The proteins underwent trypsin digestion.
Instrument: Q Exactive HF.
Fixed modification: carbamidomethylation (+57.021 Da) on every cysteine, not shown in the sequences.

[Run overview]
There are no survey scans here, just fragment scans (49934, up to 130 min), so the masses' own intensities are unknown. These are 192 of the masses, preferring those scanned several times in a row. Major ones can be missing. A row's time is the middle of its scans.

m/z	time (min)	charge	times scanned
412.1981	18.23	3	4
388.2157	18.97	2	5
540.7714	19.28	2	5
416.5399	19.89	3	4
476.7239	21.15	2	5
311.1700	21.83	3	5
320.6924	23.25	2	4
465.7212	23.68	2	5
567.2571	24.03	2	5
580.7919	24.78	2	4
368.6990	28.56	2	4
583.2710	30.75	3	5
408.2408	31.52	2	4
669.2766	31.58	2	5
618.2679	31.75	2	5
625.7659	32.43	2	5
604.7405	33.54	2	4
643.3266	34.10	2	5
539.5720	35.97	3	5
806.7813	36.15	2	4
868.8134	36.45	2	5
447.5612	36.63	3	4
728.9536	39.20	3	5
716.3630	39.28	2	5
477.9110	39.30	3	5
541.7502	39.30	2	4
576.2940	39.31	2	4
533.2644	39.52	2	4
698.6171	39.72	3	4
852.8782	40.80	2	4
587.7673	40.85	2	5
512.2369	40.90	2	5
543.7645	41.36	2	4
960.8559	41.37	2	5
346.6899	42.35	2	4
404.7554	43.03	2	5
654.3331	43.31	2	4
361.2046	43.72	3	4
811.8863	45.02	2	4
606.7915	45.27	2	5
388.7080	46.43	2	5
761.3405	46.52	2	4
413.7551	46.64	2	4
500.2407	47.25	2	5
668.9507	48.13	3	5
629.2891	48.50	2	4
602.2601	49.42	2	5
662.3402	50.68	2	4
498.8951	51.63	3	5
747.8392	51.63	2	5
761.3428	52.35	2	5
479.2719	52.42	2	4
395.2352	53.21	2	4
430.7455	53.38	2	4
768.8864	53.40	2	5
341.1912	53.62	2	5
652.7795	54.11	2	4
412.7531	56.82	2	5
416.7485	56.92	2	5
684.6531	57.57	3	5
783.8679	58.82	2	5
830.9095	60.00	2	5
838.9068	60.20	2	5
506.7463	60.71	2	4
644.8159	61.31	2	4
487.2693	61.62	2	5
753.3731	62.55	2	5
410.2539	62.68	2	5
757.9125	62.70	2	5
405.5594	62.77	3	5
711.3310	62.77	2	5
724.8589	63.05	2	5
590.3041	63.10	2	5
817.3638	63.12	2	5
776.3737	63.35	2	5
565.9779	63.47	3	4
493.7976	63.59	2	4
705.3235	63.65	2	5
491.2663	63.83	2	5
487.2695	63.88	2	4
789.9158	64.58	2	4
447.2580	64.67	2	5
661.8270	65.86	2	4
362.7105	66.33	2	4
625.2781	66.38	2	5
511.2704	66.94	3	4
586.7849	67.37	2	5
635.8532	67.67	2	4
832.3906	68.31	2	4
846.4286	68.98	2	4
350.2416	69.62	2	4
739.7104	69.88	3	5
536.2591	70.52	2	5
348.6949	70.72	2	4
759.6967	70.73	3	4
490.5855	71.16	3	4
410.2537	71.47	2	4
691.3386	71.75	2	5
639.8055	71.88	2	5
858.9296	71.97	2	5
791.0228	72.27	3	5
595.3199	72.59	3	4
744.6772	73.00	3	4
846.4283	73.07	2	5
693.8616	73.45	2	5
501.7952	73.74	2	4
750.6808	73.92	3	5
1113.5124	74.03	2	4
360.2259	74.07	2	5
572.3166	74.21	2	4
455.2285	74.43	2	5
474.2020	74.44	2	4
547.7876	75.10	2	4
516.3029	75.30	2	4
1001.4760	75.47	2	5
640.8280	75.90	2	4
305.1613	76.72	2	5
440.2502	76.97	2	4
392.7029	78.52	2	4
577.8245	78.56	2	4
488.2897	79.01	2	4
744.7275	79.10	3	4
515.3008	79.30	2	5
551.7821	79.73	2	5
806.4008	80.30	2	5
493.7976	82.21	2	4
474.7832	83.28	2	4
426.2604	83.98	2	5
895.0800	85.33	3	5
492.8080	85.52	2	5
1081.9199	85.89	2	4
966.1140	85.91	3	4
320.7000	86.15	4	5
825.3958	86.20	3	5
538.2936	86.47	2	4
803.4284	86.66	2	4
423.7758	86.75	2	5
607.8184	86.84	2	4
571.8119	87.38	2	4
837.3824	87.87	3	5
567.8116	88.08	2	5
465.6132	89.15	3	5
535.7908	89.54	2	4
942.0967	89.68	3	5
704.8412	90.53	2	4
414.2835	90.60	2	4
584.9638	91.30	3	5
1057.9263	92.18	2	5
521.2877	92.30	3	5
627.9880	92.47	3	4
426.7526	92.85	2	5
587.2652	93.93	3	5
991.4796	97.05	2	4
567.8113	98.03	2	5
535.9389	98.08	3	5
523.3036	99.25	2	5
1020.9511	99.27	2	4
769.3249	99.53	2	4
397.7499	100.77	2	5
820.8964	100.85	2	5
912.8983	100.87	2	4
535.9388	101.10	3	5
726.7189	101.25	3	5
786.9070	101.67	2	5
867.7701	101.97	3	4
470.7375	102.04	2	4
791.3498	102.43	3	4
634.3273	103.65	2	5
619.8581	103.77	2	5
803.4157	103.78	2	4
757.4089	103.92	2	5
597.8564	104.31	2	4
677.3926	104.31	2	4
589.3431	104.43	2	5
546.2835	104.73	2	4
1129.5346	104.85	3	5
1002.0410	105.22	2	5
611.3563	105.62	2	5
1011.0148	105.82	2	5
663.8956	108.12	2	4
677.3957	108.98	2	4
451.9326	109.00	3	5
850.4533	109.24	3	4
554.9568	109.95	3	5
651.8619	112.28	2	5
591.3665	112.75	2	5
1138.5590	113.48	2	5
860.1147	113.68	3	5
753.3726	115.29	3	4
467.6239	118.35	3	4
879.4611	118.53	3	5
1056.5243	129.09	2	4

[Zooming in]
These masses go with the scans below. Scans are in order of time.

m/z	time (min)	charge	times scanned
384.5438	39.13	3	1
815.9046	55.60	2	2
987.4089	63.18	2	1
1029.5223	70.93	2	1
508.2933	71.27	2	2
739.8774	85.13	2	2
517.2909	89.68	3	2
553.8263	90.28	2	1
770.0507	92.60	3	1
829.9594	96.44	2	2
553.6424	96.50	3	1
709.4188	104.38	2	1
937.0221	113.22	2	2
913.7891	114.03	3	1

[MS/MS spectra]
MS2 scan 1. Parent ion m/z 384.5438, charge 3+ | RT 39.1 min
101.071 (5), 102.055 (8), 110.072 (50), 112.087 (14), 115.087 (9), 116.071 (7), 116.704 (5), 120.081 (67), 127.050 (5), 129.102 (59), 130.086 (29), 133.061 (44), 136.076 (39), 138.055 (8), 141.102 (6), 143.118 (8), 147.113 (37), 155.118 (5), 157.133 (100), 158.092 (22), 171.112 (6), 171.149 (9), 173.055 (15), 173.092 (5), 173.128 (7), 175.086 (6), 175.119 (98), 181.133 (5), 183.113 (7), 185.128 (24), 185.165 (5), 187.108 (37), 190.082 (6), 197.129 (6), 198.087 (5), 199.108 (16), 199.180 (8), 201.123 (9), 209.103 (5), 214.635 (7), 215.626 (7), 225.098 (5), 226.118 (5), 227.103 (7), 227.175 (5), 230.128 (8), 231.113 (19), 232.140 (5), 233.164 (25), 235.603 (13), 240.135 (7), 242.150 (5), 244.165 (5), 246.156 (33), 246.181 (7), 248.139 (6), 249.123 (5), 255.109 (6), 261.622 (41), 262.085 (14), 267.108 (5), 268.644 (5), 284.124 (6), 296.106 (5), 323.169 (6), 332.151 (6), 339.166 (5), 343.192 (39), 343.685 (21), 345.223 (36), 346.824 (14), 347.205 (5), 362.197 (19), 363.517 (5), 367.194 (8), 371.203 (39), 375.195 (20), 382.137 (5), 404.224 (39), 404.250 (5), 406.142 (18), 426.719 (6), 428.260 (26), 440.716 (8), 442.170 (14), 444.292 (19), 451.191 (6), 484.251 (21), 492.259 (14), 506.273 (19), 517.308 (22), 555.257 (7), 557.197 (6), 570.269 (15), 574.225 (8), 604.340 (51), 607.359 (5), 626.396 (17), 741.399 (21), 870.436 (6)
Possible identities:
- AIPEHSLGATR - 0.99
Fragment assignments: 102.055 -> immonium E, 110.072 -> immonium H, 112.087 -> immonium R-NH3, 157.133 -> a2, 158.092 -> y1-NH3, 175.119 -> y1, 185.128 -> b2, 242.150 -> internal LGA, 323.169 -> y9³⁺, 347.205 -> y3, 362.197 -> y7-H2O²⁺, 371.203 -> y7²⁺, 404.224 -> y4, 426.719 -> y8-H2O²⁺, 451.191 -> internal PEHS, 484.251 -> y9²⁺, 517.308 -> y5, 604.340 -> y6, 741.399 -> y7, 870.436 -> y8

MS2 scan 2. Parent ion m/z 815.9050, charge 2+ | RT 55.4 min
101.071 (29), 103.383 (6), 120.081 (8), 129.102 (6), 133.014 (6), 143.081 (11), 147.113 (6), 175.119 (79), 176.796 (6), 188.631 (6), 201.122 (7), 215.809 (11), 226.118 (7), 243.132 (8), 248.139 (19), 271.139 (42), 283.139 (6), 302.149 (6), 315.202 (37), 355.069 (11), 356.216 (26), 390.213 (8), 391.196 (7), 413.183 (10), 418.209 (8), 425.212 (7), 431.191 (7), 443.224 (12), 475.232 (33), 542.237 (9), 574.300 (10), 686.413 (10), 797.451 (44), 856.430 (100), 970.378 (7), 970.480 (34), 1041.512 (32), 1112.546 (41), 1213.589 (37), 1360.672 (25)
Possible identities:
- AAQFTAANPGQVCPAK - 0.99
Fragment assignments: 101.071 -> immonium Q, 120.081 -> immonium F, 129.102 -> y1-H2O, 143.081 -> b2, 147.113 -> y1, 201.122 -> y2-NH3, 271.139 -> b3, 283.139 -> internal ANP, 315.202 -> y3, 390.213 -> a4, 391.196 -> internal FTAA, 418.209 -> b4, 475.232 -> y4, 542.237 -> internal PGQVC, 574.300 -> y5, 856.430 -> y8, 970.480 -> y9, 1041.512 -> y10, 1112.546 -> y11, 1213.589 -> y12, 1360.672 -> y13

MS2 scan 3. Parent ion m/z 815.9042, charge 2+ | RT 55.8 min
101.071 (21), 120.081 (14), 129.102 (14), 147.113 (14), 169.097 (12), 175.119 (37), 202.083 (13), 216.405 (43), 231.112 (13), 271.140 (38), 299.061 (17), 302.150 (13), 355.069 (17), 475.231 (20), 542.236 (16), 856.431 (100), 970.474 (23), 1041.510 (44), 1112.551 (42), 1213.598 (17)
Same precursor as scan 2 and at about the same time. Recurring here: scan 2's b3, y1, y4, y8, y9, y10, y11 and y12.
Possible identities:
- AAQFTAANPGQVCPAK - 0.99
Fragment assignments: 101.071 -> immonium Q, 120.081 -> immonium F, 129.102 -> y1-H2O, 147.113 -> y1, 169.097 -> internal PA, 271.140 -> b3, 475.231 -> y4, 542.236 -> internal PGQVC, 856.431 -> y8, 970.474 -> y9, 1041.510 -> y10, 1112.551 -> y11, 1213.598 -> y12

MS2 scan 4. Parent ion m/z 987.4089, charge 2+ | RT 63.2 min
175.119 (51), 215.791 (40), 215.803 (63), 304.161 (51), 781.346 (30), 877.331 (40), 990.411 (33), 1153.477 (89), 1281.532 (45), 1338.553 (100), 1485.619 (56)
Possible identities:
- SSEGQFGGAYLNDDNDER - 0.90
Fragment assignments: 175.119 -> y1, 304.161 -> y2, 877.331 -> y7, 990.411 -> y8, 1153.477 -> y9, 1281.532 -> y11, 1338.553 -> y12, 1485.619 -> y13

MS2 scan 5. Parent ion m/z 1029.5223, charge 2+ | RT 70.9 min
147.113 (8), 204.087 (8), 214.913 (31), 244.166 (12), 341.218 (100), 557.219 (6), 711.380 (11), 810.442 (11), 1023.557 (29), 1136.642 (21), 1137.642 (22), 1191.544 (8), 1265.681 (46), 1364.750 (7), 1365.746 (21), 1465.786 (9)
Possible identities:
- TSSSETTVEINVVNQQPPK - 0.99
Fragment assignments: 147.113 -> y1, 244.166 -> y2, 341.218 -> y3, 711.380 -> y6, 810.442 -> y7, 1023.557 -> y9, 1136.642 -> y10, 1137.642 -> y10 isotope, 1265.681 -> y11, 1364.750 -> y12, 1465.786 -> y13

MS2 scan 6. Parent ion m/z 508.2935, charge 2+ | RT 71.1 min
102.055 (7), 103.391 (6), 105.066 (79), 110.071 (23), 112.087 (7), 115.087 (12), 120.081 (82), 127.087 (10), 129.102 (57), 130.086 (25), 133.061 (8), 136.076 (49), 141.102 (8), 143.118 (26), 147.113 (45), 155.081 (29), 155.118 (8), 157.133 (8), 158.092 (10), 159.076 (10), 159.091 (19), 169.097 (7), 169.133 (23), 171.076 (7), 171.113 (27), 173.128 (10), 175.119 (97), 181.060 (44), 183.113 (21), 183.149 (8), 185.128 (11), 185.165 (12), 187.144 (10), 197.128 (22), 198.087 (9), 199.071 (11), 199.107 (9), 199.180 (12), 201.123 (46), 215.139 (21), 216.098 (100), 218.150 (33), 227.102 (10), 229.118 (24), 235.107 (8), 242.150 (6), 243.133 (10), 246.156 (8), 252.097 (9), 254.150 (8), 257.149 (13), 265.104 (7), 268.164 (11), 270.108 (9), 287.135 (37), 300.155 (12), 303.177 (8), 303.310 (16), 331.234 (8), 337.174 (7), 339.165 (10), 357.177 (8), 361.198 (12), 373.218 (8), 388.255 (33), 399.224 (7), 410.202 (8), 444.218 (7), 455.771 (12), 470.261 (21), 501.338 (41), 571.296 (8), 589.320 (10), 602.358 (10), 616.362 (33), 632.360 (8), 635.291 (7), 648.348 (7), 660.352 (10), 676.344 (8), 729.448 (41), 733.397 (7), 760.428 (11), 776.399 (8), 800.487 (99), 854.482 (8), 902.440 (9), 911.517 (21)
Possible identities:
- SQALDLGLAK - 0.99
Fragment assignments: 129.102 -> y1-H2O, 130.086 -> y1-NH3, 147.113 -> y1, 198.087 -> b2-H2O, 199.071 -> b2-NH3, 201.123 -> y2-NH3, 216.098 -> b2, 218.150 -> y2, 242.150 -> internal GLA, 270.108 -> b3-NH3, 287.135 -> b3, 300.155 -> internal ALD, 331.234 -> y3, 388.255 -> y4, 399.224 -> internal LDLG, 455.771 -> y9-H2O²⁺, 501.338 -> y5, 616.362 -> y6, 729.448 -> y7, 800.487 -> y8, 911.517 -> y9-NH3

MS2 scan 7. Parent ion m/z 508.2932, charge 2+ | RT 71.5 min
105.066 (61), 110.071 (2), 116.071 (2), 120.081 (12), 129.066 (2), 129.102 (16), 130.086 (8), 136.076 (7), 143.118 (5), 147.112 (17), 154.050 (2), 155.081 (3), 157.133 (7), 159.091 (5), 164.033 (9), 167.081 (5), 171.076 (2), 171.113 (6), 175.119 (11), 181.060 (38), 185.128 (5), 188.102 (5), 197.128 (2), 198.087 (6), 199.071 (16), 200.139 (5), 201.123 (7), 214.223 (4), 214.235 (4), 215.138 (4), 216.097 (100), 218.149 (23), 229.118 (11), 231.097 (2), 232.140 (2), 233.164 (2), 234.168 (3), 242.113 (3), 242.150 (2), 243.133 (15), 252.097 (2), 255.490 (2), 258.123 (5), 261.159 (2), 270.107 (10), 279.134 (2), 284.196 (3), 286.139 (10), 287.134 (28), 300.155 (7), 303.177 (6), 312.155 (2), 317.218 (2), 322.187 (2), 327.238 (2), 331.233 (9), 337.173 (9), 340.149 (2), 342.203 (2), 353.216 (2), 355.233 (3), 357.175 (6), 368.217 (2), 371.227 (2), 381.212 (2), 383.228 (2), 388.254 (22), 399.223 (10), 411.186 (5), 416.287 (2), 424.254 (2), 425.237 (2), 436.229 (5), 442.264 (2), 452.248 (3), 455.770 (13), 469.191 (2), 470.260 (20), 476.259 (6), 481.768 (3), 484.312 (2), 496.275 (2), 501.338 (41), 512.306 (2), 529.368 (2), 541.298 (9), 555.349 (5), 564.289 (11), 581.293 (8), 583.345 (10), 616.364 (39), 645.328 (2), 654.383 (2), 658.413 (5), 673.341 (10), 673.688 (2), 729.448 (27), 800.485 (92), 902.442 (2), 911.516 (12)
Same precursor as scan 6 and at about the same time. Recurring here: that scan's y1, y2, y3, y4, y5, y6, y7 and y8.
Possible identities:
- SQALDLGLAK - 0.99
Fragment assignments: 129.102 -> y1-H2O, 130.086 -> y1-NH3, 143.118 -> internal LG-CO, 147.112 -> y1, 157.133 -> internal AL-CO, 171.113 -> internal LG, 185.128 -> internal AL, 188.102 -> a2, 198.087 -> b2-H2O, 199.071 -> b2-NH3, 200.139 -> y2-H2O, 201.123 -> y2-NH3, 216.097 -> b2, 218.149 -> y2, 229.118 -> internal LD, 242.150 -> internal GLA, 270.107 -> b3-NH3, 284.196 -> internal LGL, 286.139 -> internal DLG, 287.134 -> b3, 300.155 -> internal ALD, 331.233 -> y3, 342.203 -> internal LDL, 355.233 -> internal LGLA, 371.227 -> y4-NH3, 388.254 -> y4, 399.223 -> internal LDLG, 455.770 -> y9-H2O²⁺, 484.312 -> y5-NH3, 501.338 -> y5, 616.364 -> y6, 729.448 -> y7, 800.485 -> y8, 911.516 -> y9-NH3

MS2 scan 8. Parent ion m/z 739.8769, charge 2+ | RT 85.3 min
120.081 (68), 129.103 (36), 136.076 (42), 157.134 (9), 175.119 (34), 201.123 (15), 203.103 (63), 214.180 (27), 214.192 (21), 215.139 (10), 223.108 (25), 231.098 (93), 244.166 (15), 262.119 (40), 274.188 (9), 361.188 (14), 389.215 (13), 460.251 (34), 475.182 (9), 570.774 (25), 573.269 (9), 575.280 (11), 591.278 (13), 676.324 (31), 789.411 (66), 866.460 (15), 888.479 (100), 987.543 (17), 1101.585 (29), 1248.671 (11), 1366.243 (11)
Possible identities:
- TEFNVVLTDAGANK - 0.99
Fragment assignments: 120.081 -> immonium F, 129.103 -> y1-H2O, 203.103 -> a2, 215.139 -> internal LT, 231.098 -> b2, 262.119 -> internal FN, 361.188 -> internal FNV, 389.215 -> y4, 460.251 -> y5, 475.182 -> b4-NH3, 573.269 -> b5-H2O, 575.280 -> y6, 591.278 -> b5, 676.324 -> y7, 789.411 -> y8, 888.479 -> y9, 987.543 -> y10, 1101.585 -> y11, 1248.671 -> y12

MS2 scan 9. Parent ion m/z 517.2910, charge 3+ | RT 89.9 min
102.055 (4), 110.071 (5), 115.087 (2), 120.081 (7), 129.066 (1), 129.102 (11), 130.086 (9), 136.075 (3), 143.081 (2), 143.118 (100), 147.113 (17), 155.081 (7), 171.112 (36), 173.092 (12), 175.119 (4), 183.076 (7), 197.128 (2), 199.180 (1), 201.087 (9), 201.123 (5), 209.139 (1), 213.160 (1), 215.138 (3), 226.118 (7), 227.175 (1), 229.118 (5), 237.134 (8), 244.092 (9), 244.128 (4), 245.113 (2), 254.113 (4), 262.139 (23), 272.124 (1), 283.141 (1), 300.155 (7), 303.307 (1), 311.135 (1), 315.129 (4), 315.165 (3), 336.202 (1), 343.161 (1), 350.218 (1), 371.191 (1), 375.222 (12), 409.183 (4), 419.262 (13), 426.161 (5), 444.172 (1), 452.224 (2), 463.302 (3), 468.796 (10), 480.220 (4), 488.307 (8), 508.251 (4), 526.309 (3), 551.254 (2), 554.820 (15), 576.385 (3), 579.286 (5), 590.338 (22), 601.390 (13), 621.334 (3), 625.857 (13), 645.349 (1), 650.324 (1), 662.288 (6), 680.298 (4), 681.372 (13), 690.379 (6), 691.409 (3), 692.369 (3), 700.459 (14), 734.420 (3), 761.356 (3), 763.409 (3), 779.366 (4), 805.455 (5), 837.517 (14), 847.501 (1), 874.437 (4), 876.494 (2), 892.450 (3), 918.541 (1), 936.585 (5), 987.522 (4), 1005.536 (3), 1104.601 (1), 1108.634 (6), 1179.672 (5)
Possible identities:
- AVEAAGDVHVLLLDK - 0.99
Fragment assignments: 102.055 -> immonium E, 110.071 -> immonium H, 115.087 -> internal AA-CO, 129.066 -> internal AG, 129.102 -> y1-H2O, 130.086 -> y1-NH3, 143.081 -> internal AA, 143.118 -> a2, 147.113 -> y1, 171.112 -> b2, 173.092 -> internal EA-CO, 183.076 -> internal EA-H2O, 199.180 -> internal LL-CO, 201.087 -> internal EA, 201.123 -> internal VE-CO, 209.139 -> internal VH-CO, 213.160 -> internal VL, 227.175 -> internal LL, 229.118 -> internal VE, 237.134 -> internal VH, 244.092 -> internal AGD, 244.128 -> y2-H2O, 245.113 -> y2-NH3, 254.113 -> internal EAA-H2O, 262.139 -> y2, 272.124 -> internal EAA, 300.155 -> b3, 315.129 -> internal AAGD, 336.202 -> internal VHV, 343.161 -> internal AGDV, 350.218 -> internal HVL, 371.191 -> b4, 375.222 -> y3, 409.183 -> internal GDVH, 419.262 -> y7²⁺, 463.302 -> internal HVLL, 468.796 -> y8²⁺, 488.307 -> y4, 526.309 -> y9²⁺, 554.820 -> y10²⁺, 590.338 -> y11²⁺, 601.390 -> y5, 625.857 -> y12²⁺, 681.372 -> y13-H2O²⁺, 690.379 -> y13²⁺, 700.459 -> y6, 837.517 -> y7, 936.585 -> y8, 1108.634 -> y10, 1179.672 -> y11

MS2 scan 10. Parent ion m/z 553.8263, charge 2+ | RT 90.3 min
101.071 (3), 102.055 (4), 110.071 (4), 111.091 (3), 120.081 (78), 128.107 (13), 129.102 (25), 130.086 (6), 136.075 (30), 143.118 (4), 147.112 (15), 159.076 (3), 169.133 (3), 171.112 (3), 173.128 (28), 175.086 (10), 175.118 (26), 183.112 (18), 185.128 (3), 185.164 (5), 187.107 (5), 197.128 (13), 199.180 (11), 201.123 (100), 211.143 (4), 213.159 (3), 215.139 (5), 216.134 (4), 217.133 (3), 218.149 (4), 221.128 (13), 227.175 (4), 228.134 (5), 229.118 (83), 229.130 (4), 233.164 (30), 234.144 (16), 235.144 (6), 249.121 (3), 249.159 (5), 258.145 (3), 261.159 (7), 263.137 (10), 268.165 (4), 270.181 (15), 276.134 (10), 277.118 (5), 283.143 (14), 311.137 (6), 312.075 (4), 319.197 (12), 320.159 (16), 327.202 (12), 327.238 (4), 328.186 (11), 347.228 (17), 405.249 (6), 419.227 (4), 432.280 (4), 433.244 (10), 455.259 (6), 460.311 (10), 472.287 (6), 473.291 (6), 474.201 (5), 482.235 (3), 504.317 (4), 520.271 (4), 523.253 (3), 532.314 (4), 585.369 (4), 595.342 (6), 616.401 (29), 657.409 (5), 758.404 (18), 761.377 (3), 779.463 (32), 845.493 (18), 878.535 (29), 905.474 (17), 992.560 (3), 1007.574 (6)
Possible identities:
- VEVYGVLISK - 0.99
Fragment assignments: 102.055 -> immonium E, 129.102 -> y1-H2O, 130.086 -> y1-NH3, 136.075 -> immonium Y, 147.112 -> y1, 201.123 -> a2, 216.134 -> y2-H2O, 229.118 -> b2, 234.144 -> y2, 270.181 -> internal GVL, 320.159 -> internal VYG, 328.186 -> b3, 347.228 -> y3, 419.227 -> internal VYGV, 433.244 -> internal YGVL, 460.311 -> y4, 616.401 -> y6, 779.463 -> y7, 878.535 -> y8, 1007.574 -> y9

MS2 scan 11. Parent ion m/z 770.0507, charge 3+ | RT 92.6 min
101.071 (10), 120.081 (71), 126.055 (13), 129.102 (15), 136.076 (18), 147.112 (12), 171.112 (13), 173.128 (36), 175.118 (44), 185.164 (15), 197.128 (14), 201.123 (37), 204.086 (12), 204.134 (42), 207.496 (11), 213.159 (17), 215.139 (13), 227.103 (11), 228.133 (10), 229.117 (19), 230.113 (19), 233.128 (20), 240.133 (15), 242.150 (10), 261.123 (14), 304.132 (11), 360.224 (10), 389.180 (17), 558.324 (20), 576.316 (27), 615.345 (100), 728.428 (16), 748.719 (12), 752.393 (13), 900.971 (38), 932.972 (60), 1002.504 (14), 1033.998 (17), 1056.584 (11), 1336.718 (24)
Possible identities:
- AGLSDPNRPSGSFM(+15.99)FLGPTGVGK - 0.90
Fragment assignments: 101.071 -> a2, 120.081 -> immonium F, 129.102 -> y1-H2O, 147.112 -> y1, 171.112 -> internal GL, 173.128 -> internal LS-CO, 201.123 -> internal LS, 204.134 -> y2, 242.150 -> b3, 360.224 -> y4, 558.324 -> y6, 615.345 -> y7, 728.428 -> y8, 748.719 -> p-CH4SO³⁺, 900.971 -> y18-CH4SO²⁺, 932.972 -> y18²⁺, 1033.998 -> y20²⁺

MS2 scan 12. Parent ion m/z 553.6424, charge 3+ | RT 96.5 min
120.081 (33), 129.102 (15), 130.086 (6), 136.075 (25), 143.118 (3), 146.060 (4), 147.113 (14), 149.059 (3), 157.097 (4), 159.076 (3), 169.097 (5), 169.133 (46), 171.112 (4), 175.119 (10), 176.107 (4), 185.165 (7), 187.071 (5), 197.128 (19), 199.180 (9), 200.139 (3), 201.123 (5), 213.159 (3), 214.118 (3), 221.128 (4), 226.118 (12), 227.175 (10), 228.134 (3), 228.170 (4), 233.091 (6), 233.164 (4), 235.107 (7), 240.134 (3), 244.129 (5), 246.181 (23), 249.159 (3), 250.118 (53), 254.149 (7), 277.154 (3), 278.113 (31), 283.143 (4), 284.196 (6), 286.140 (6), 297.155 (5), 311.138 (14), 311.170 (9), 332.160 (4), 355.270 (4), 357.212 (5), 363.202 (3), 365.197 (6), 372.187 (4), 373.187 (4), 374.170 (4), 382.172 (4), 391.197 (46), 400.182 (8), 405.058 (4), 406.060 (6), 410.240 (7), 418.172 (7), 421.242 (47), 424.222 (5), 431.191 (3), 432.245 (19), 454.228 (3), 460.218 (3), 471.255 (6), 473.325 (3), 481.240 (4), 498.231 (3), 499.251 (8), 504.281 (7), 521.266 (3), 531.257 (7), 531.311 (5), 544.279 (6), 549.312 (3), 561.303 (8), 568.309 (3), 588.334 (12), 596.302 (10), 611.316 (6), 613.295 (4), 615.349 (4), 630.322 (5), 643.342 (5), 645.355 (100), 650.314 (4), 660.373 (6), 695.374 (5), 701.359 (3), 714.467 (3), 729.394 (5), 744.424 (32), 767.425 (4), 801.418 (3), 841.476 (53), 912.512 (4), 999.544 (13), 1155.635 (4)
Possible identities:
- NYLLGVSAPVGGVGEVK - 0.99
Fragment assignments: 129.102 -> y1-H2O, 130.086 -> y1-NH3, 136.075 -> immonium Y, 143.118 -> internal LG-CO, 147.113 -> y1, 157.097 -> internal GV, 159.076 -> internal SA, 169.097 -> internal AP, 169.133 -> internal PV-CO, 171.112 -> internal LG, 187.071 -> internal GE, 197.128 -> internal PV, 199.180 -> internal LL-CO, 214.118 -> internal VGG, 226.118 -> internal GVS-H2O, 227.175 -> internal LL, 228.170 -> y2-H2O, 244.129 -> internal GVS, 246.181 -> y2, 249.159 -> internal YL-CO, 250.118 -> a2, 254.149 -> internal PVG, 277.154 -> internal YL, 278.113 -> b2, 284.196 -> internal LLG, 286.140 -> internal VGE, 311.170 -> internal PVGG, 357.212 -> y3-H2O, 363.202 -> a3, 373.187 -> b3-H2O, 374.170 -> b3-NH3, 391.197 -> b3, 410.240 -> internal PVGGV, 421.242 -> y9²⁺, 432.245 -> y4, 504.281 -> b4, 531.311 -> y5, 544.279 -> b5-NH3, 561.303 -> b5, 588.334 -> y6, 643.342 -> b6-NH3, 645.355 -> y7, 660.373 -> b6, 729.394 -> b7-H2O, 744.424 -> y8, 801.418 -> b8-NH3, 841.476 -> y9, 912.512 -> y10, 999.544 -> y11, 1155.635 -> y13

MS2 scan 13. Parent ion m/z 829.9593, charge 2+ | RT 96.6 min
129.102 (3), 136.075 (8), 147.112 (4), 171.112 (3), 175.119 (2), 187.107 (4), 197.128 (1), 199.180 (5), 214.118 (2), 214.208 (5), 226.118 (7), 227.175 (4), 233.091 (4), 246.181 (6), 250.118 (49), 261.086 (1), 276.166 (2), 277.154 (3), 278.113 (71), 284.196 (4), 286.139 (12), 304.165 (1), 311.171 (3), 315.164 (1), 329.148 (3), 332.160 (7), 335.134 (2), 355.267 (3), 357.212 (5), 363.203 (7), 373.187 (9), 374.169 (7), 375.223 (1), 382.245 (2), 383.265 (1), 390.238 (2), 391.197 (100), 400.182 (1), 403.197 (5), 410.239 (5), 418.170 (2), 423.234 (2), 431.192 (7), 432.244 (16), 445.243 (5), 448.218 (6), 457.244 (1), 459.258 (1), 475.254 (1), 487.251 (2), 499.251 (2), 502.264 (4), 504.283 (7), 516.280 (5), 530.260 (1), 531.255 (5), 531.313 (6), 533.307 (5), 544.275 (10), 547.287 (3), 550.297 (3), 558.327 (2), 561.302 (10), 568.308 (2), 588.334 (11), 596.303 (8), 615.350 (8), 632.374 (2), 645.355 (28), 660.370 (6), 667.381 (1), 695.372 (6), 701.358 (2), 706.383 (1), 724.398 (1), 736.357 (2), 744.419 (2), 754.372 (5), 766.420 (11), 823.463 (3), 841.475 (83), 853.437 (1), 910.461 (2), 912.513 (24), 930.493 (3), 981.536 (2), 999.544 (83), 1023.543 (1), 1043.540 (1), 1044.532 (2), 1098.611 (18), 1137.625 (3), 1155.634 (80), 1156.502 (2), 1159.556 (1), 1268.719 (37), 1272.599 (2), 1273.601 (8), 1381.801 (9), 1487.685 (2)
Same neutral mass as scan 12, at another charge and at about the same time. The peaks in common include scan 12's y5, y6, y7, y8, y9, y10, y11 and y13.
Possible identities:
- NYLLGVSAPVGGVGEVK - 0.99
Fragment assignments: 129.102 -> y1-H2O, 136.075 -> immonium Y, 147.112 -> y1, 171.112 -> internal LG, 187.107 -> internal VS, 197.128 -> internal PV, 199.180 -> internal LL-CO, 214.118 -> internal VGG, 227.175 -> internal LL, 246.181 -> y2, 250.118 -> a2, 261.086 -> b2-NH3, 277.154 -> internal YL, 278.113 -> b2, 284.196 -> internal LLG, 286.139 -> internal VGE, 311.171 -> internal PVGG, 315.164 -> internal GVSA, 357.212 -> y3-H2O, 363.203 -> a3, 373.187 -> b3-H2O, 374.169 -> b3-NH3, 375.223 -> y3, 383.265 -> internal LLGV, 390.238 -> internal YLL, 391.197 -> b3, 410.239 -> internal PVGGV, 432.244 -> y4, 487.251 -> b4-NH3, 504.283 -> b4, 531.313 -> y5, 533.307 -> a5, 544.275 -> b5-NH3, 561.302 -> b5, 588.334 -> y6, 632.374 -> a6, 645.355 -> y7, 660.370 -> b6, 744.419 -> y8, 823.463 -> y9-H2O, 841.475 -> y9, 912.513 -> y10, 981.536 -> y11-H2O, 999.544 -> y11, 1098.611 -> y12, 1137.625 -> y13-H2O, 1155.634 -> y13, 1268.719 -> y14, 1381.801 -> y15

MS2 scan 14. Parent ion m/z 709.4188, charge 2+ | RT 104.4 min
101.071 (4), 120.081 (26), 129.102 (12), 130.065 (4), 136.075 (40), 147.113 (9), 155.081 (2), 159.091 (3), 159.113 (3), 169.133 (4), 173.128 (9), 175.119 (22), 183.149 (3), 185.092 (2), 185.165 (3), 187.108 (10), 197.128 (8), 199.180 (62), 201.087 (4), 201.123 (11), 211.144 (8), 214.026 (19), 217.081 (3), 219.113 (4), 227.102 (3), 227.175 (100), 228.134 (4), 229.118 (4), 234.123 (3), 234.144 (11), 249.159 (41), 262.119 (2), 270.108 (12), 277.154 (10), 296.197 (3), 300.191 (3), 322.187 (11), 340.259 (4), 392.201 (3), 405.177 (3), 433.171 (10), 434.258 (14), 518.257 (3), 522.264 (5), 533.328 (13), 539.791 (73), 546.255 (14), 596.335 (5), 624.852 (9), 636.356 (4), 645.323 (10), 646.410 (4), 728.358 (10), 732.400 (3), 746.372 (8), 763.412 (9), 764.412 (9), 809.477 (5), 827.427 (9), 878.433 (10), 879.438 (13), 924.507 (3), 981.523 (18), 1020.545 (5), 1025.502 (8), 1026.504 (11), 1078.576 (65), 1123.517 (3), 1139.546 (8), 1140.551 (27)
Possible identities:
- LLLPGDYIVTVSK - 0.99
Fragment assignments: 129.102 -> y1-H2O, 136.075 -> immonium Y, 147.113 -> y1, 155.081 -> internal PG, 159.113 -> internal VS-CO, 173.128 -> internal VT-CO, 183.149 -> internal LP-CO, 187.108 -> internal VS, 199.180 -> a2, 201.123 -> internal VT, 211.144 -> internal LP, 227.175 -> b2, 234.144 -> y2, 249.159 -> internal YI-CO, 270.108 -> internal PGD, 277.154 -> internal YI, 300.191 -> internal VTV, 340.259 -> b3, 433.171 -> internal PGDY, 434.258 -> y4, 533.328 -> y5, 539.791 -> y10²⁺, 546.255 -> internal PGDYI, 596.335 -> y11²⁺, 645.323 -> internal PGDYIV, 646.410 -> y6, 809.477 -> y7, 924.507 -> y8, 981.523 -> y9, 1078.576 -> y10

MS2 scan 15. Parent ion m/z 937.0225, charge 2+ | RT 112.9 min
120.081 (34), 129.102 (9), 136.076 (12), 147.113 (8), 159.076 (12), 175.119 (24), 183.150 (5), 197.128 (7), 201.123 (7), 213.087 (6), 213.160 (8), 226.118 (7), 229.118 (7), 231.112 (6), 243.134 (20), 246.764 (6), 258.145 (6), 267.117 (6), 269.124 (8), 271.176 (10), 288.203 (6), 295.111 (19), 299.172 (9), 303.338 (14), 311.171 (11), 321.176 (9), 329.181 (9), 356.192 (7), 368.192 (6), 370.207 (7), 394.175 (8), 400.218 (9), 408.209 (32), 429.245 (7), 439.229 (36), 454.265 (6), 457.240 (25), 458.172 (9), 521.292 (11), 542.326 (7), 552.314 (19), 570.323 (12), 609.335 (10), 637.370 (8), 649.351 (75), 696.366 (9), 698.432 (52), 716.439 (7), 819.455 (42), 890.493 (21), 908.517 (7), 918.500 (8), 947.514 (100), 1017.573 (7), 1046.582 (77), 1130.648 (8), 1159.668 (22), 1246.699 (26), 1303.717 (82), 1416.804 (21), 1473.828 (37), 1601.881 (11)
Possible identities:
- SAIGAGLGSLVGAGIGALSSSK - 0.99
Fragment assignments: 129.102 -> y1-H2O, 147.113 -> y1, 159.076 -> b2, 201.123 -> internal SL, 213.160 -> internal LV, 258.145 -> internal LGS, 299.172 -> internal IGAG, 311.171 -> b4-H2O, 321.176 -> y3, 329.181 -> b4, 400.218 -> b5, 408.209 -> y4, 429.245 -> a6, 439.229 -> b6-H2O, 457.240 -> b6, 521.292 -> y5, 542.326 -> a7, 552.314 -> b7-H2O, 570.323 -> b7, 609.335 -> b8-H2O, 649.351 -> y7, 696.366 -> b9-H2O, 819.455 -> y9, 890.493 -> y10, 908.517 -> b11-H2O, 947.514 -> y11, 1046.582 -> y12, 1159.668 -> y13, 1246.699 -> y14, 1303.717 -> y15, 1416.804 -> y16, 1473.828 -> y17, 1601.881 -> y19

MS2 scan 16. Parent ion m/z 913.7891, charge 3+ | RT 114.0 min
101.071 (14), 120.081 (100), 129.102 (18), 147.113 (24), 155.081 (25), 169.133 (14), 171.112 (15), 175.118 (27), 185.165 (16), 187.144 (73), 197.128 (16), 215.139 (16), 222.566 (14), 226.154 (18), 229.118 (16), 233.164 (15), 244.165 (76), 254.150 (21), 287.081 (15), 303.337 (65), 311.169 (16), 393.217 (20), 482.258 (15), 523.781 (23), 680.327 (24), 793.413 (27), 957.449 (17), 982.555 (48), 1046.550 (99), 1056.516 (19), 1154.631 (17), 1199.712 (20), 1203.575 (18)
Possible identities:
- TLADVVDGADVFLGCSAPGVLTADM(+15.99)VK isolated at M+2 - 0.90
Fragment assignments: 120.081 -> immonium F, 129.102 -> y1-H2O, 147.113 -> y1, 155.081 -> internal PG, 171.112 -> internal LG, 187.144 -> a2, 197.128 -> b2-H2O, 215.139 -> b2, 254.150 -> internal PGV, 393.217 -> y3, 482.258 -> b5-H2O, 523.781 -> y10²⁺, 680.327 -> y6, 793.413 -> y7, 957.449 -> b10, 982.555 -> y10-CH4SO, 1046.550 -> y10, 1056.516 -> b11, 1203.575 -> b12

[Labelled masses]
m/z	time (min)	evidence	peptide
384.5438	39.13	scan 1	AIPEHSLGATR
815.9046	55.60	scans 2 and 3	AAQFTAANPGQVCPAK
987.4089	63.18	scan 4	SSEGQFGGAYLNDDNDER
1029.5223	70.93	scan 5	TSSSETTVEINVVNQQPPK
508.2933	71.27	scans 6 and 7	SQALDLGLAK
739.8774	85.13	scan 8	TEFNVVLTDAGANK
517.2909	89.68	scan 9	AVEAAGDVHVLLLDK
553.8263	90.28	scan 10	VEVYGVLISK
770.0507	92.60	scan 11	AGLSDPNRPSGSFM(+15.99)FLGPTGVGK
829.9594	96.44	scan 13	NYLLGVSAPVGGVGEVK
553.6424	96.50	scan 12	NYLLGVSAPVGGVGEVK
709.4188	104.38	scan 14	LLLPGDYIVTVSK
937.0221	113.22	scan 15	SAIGAGLGSLVGAGIGALSSSK
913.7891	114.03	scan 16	TLADVVDGADVFLGCSAPGVLTADM(+15.99)VK isolated at M+2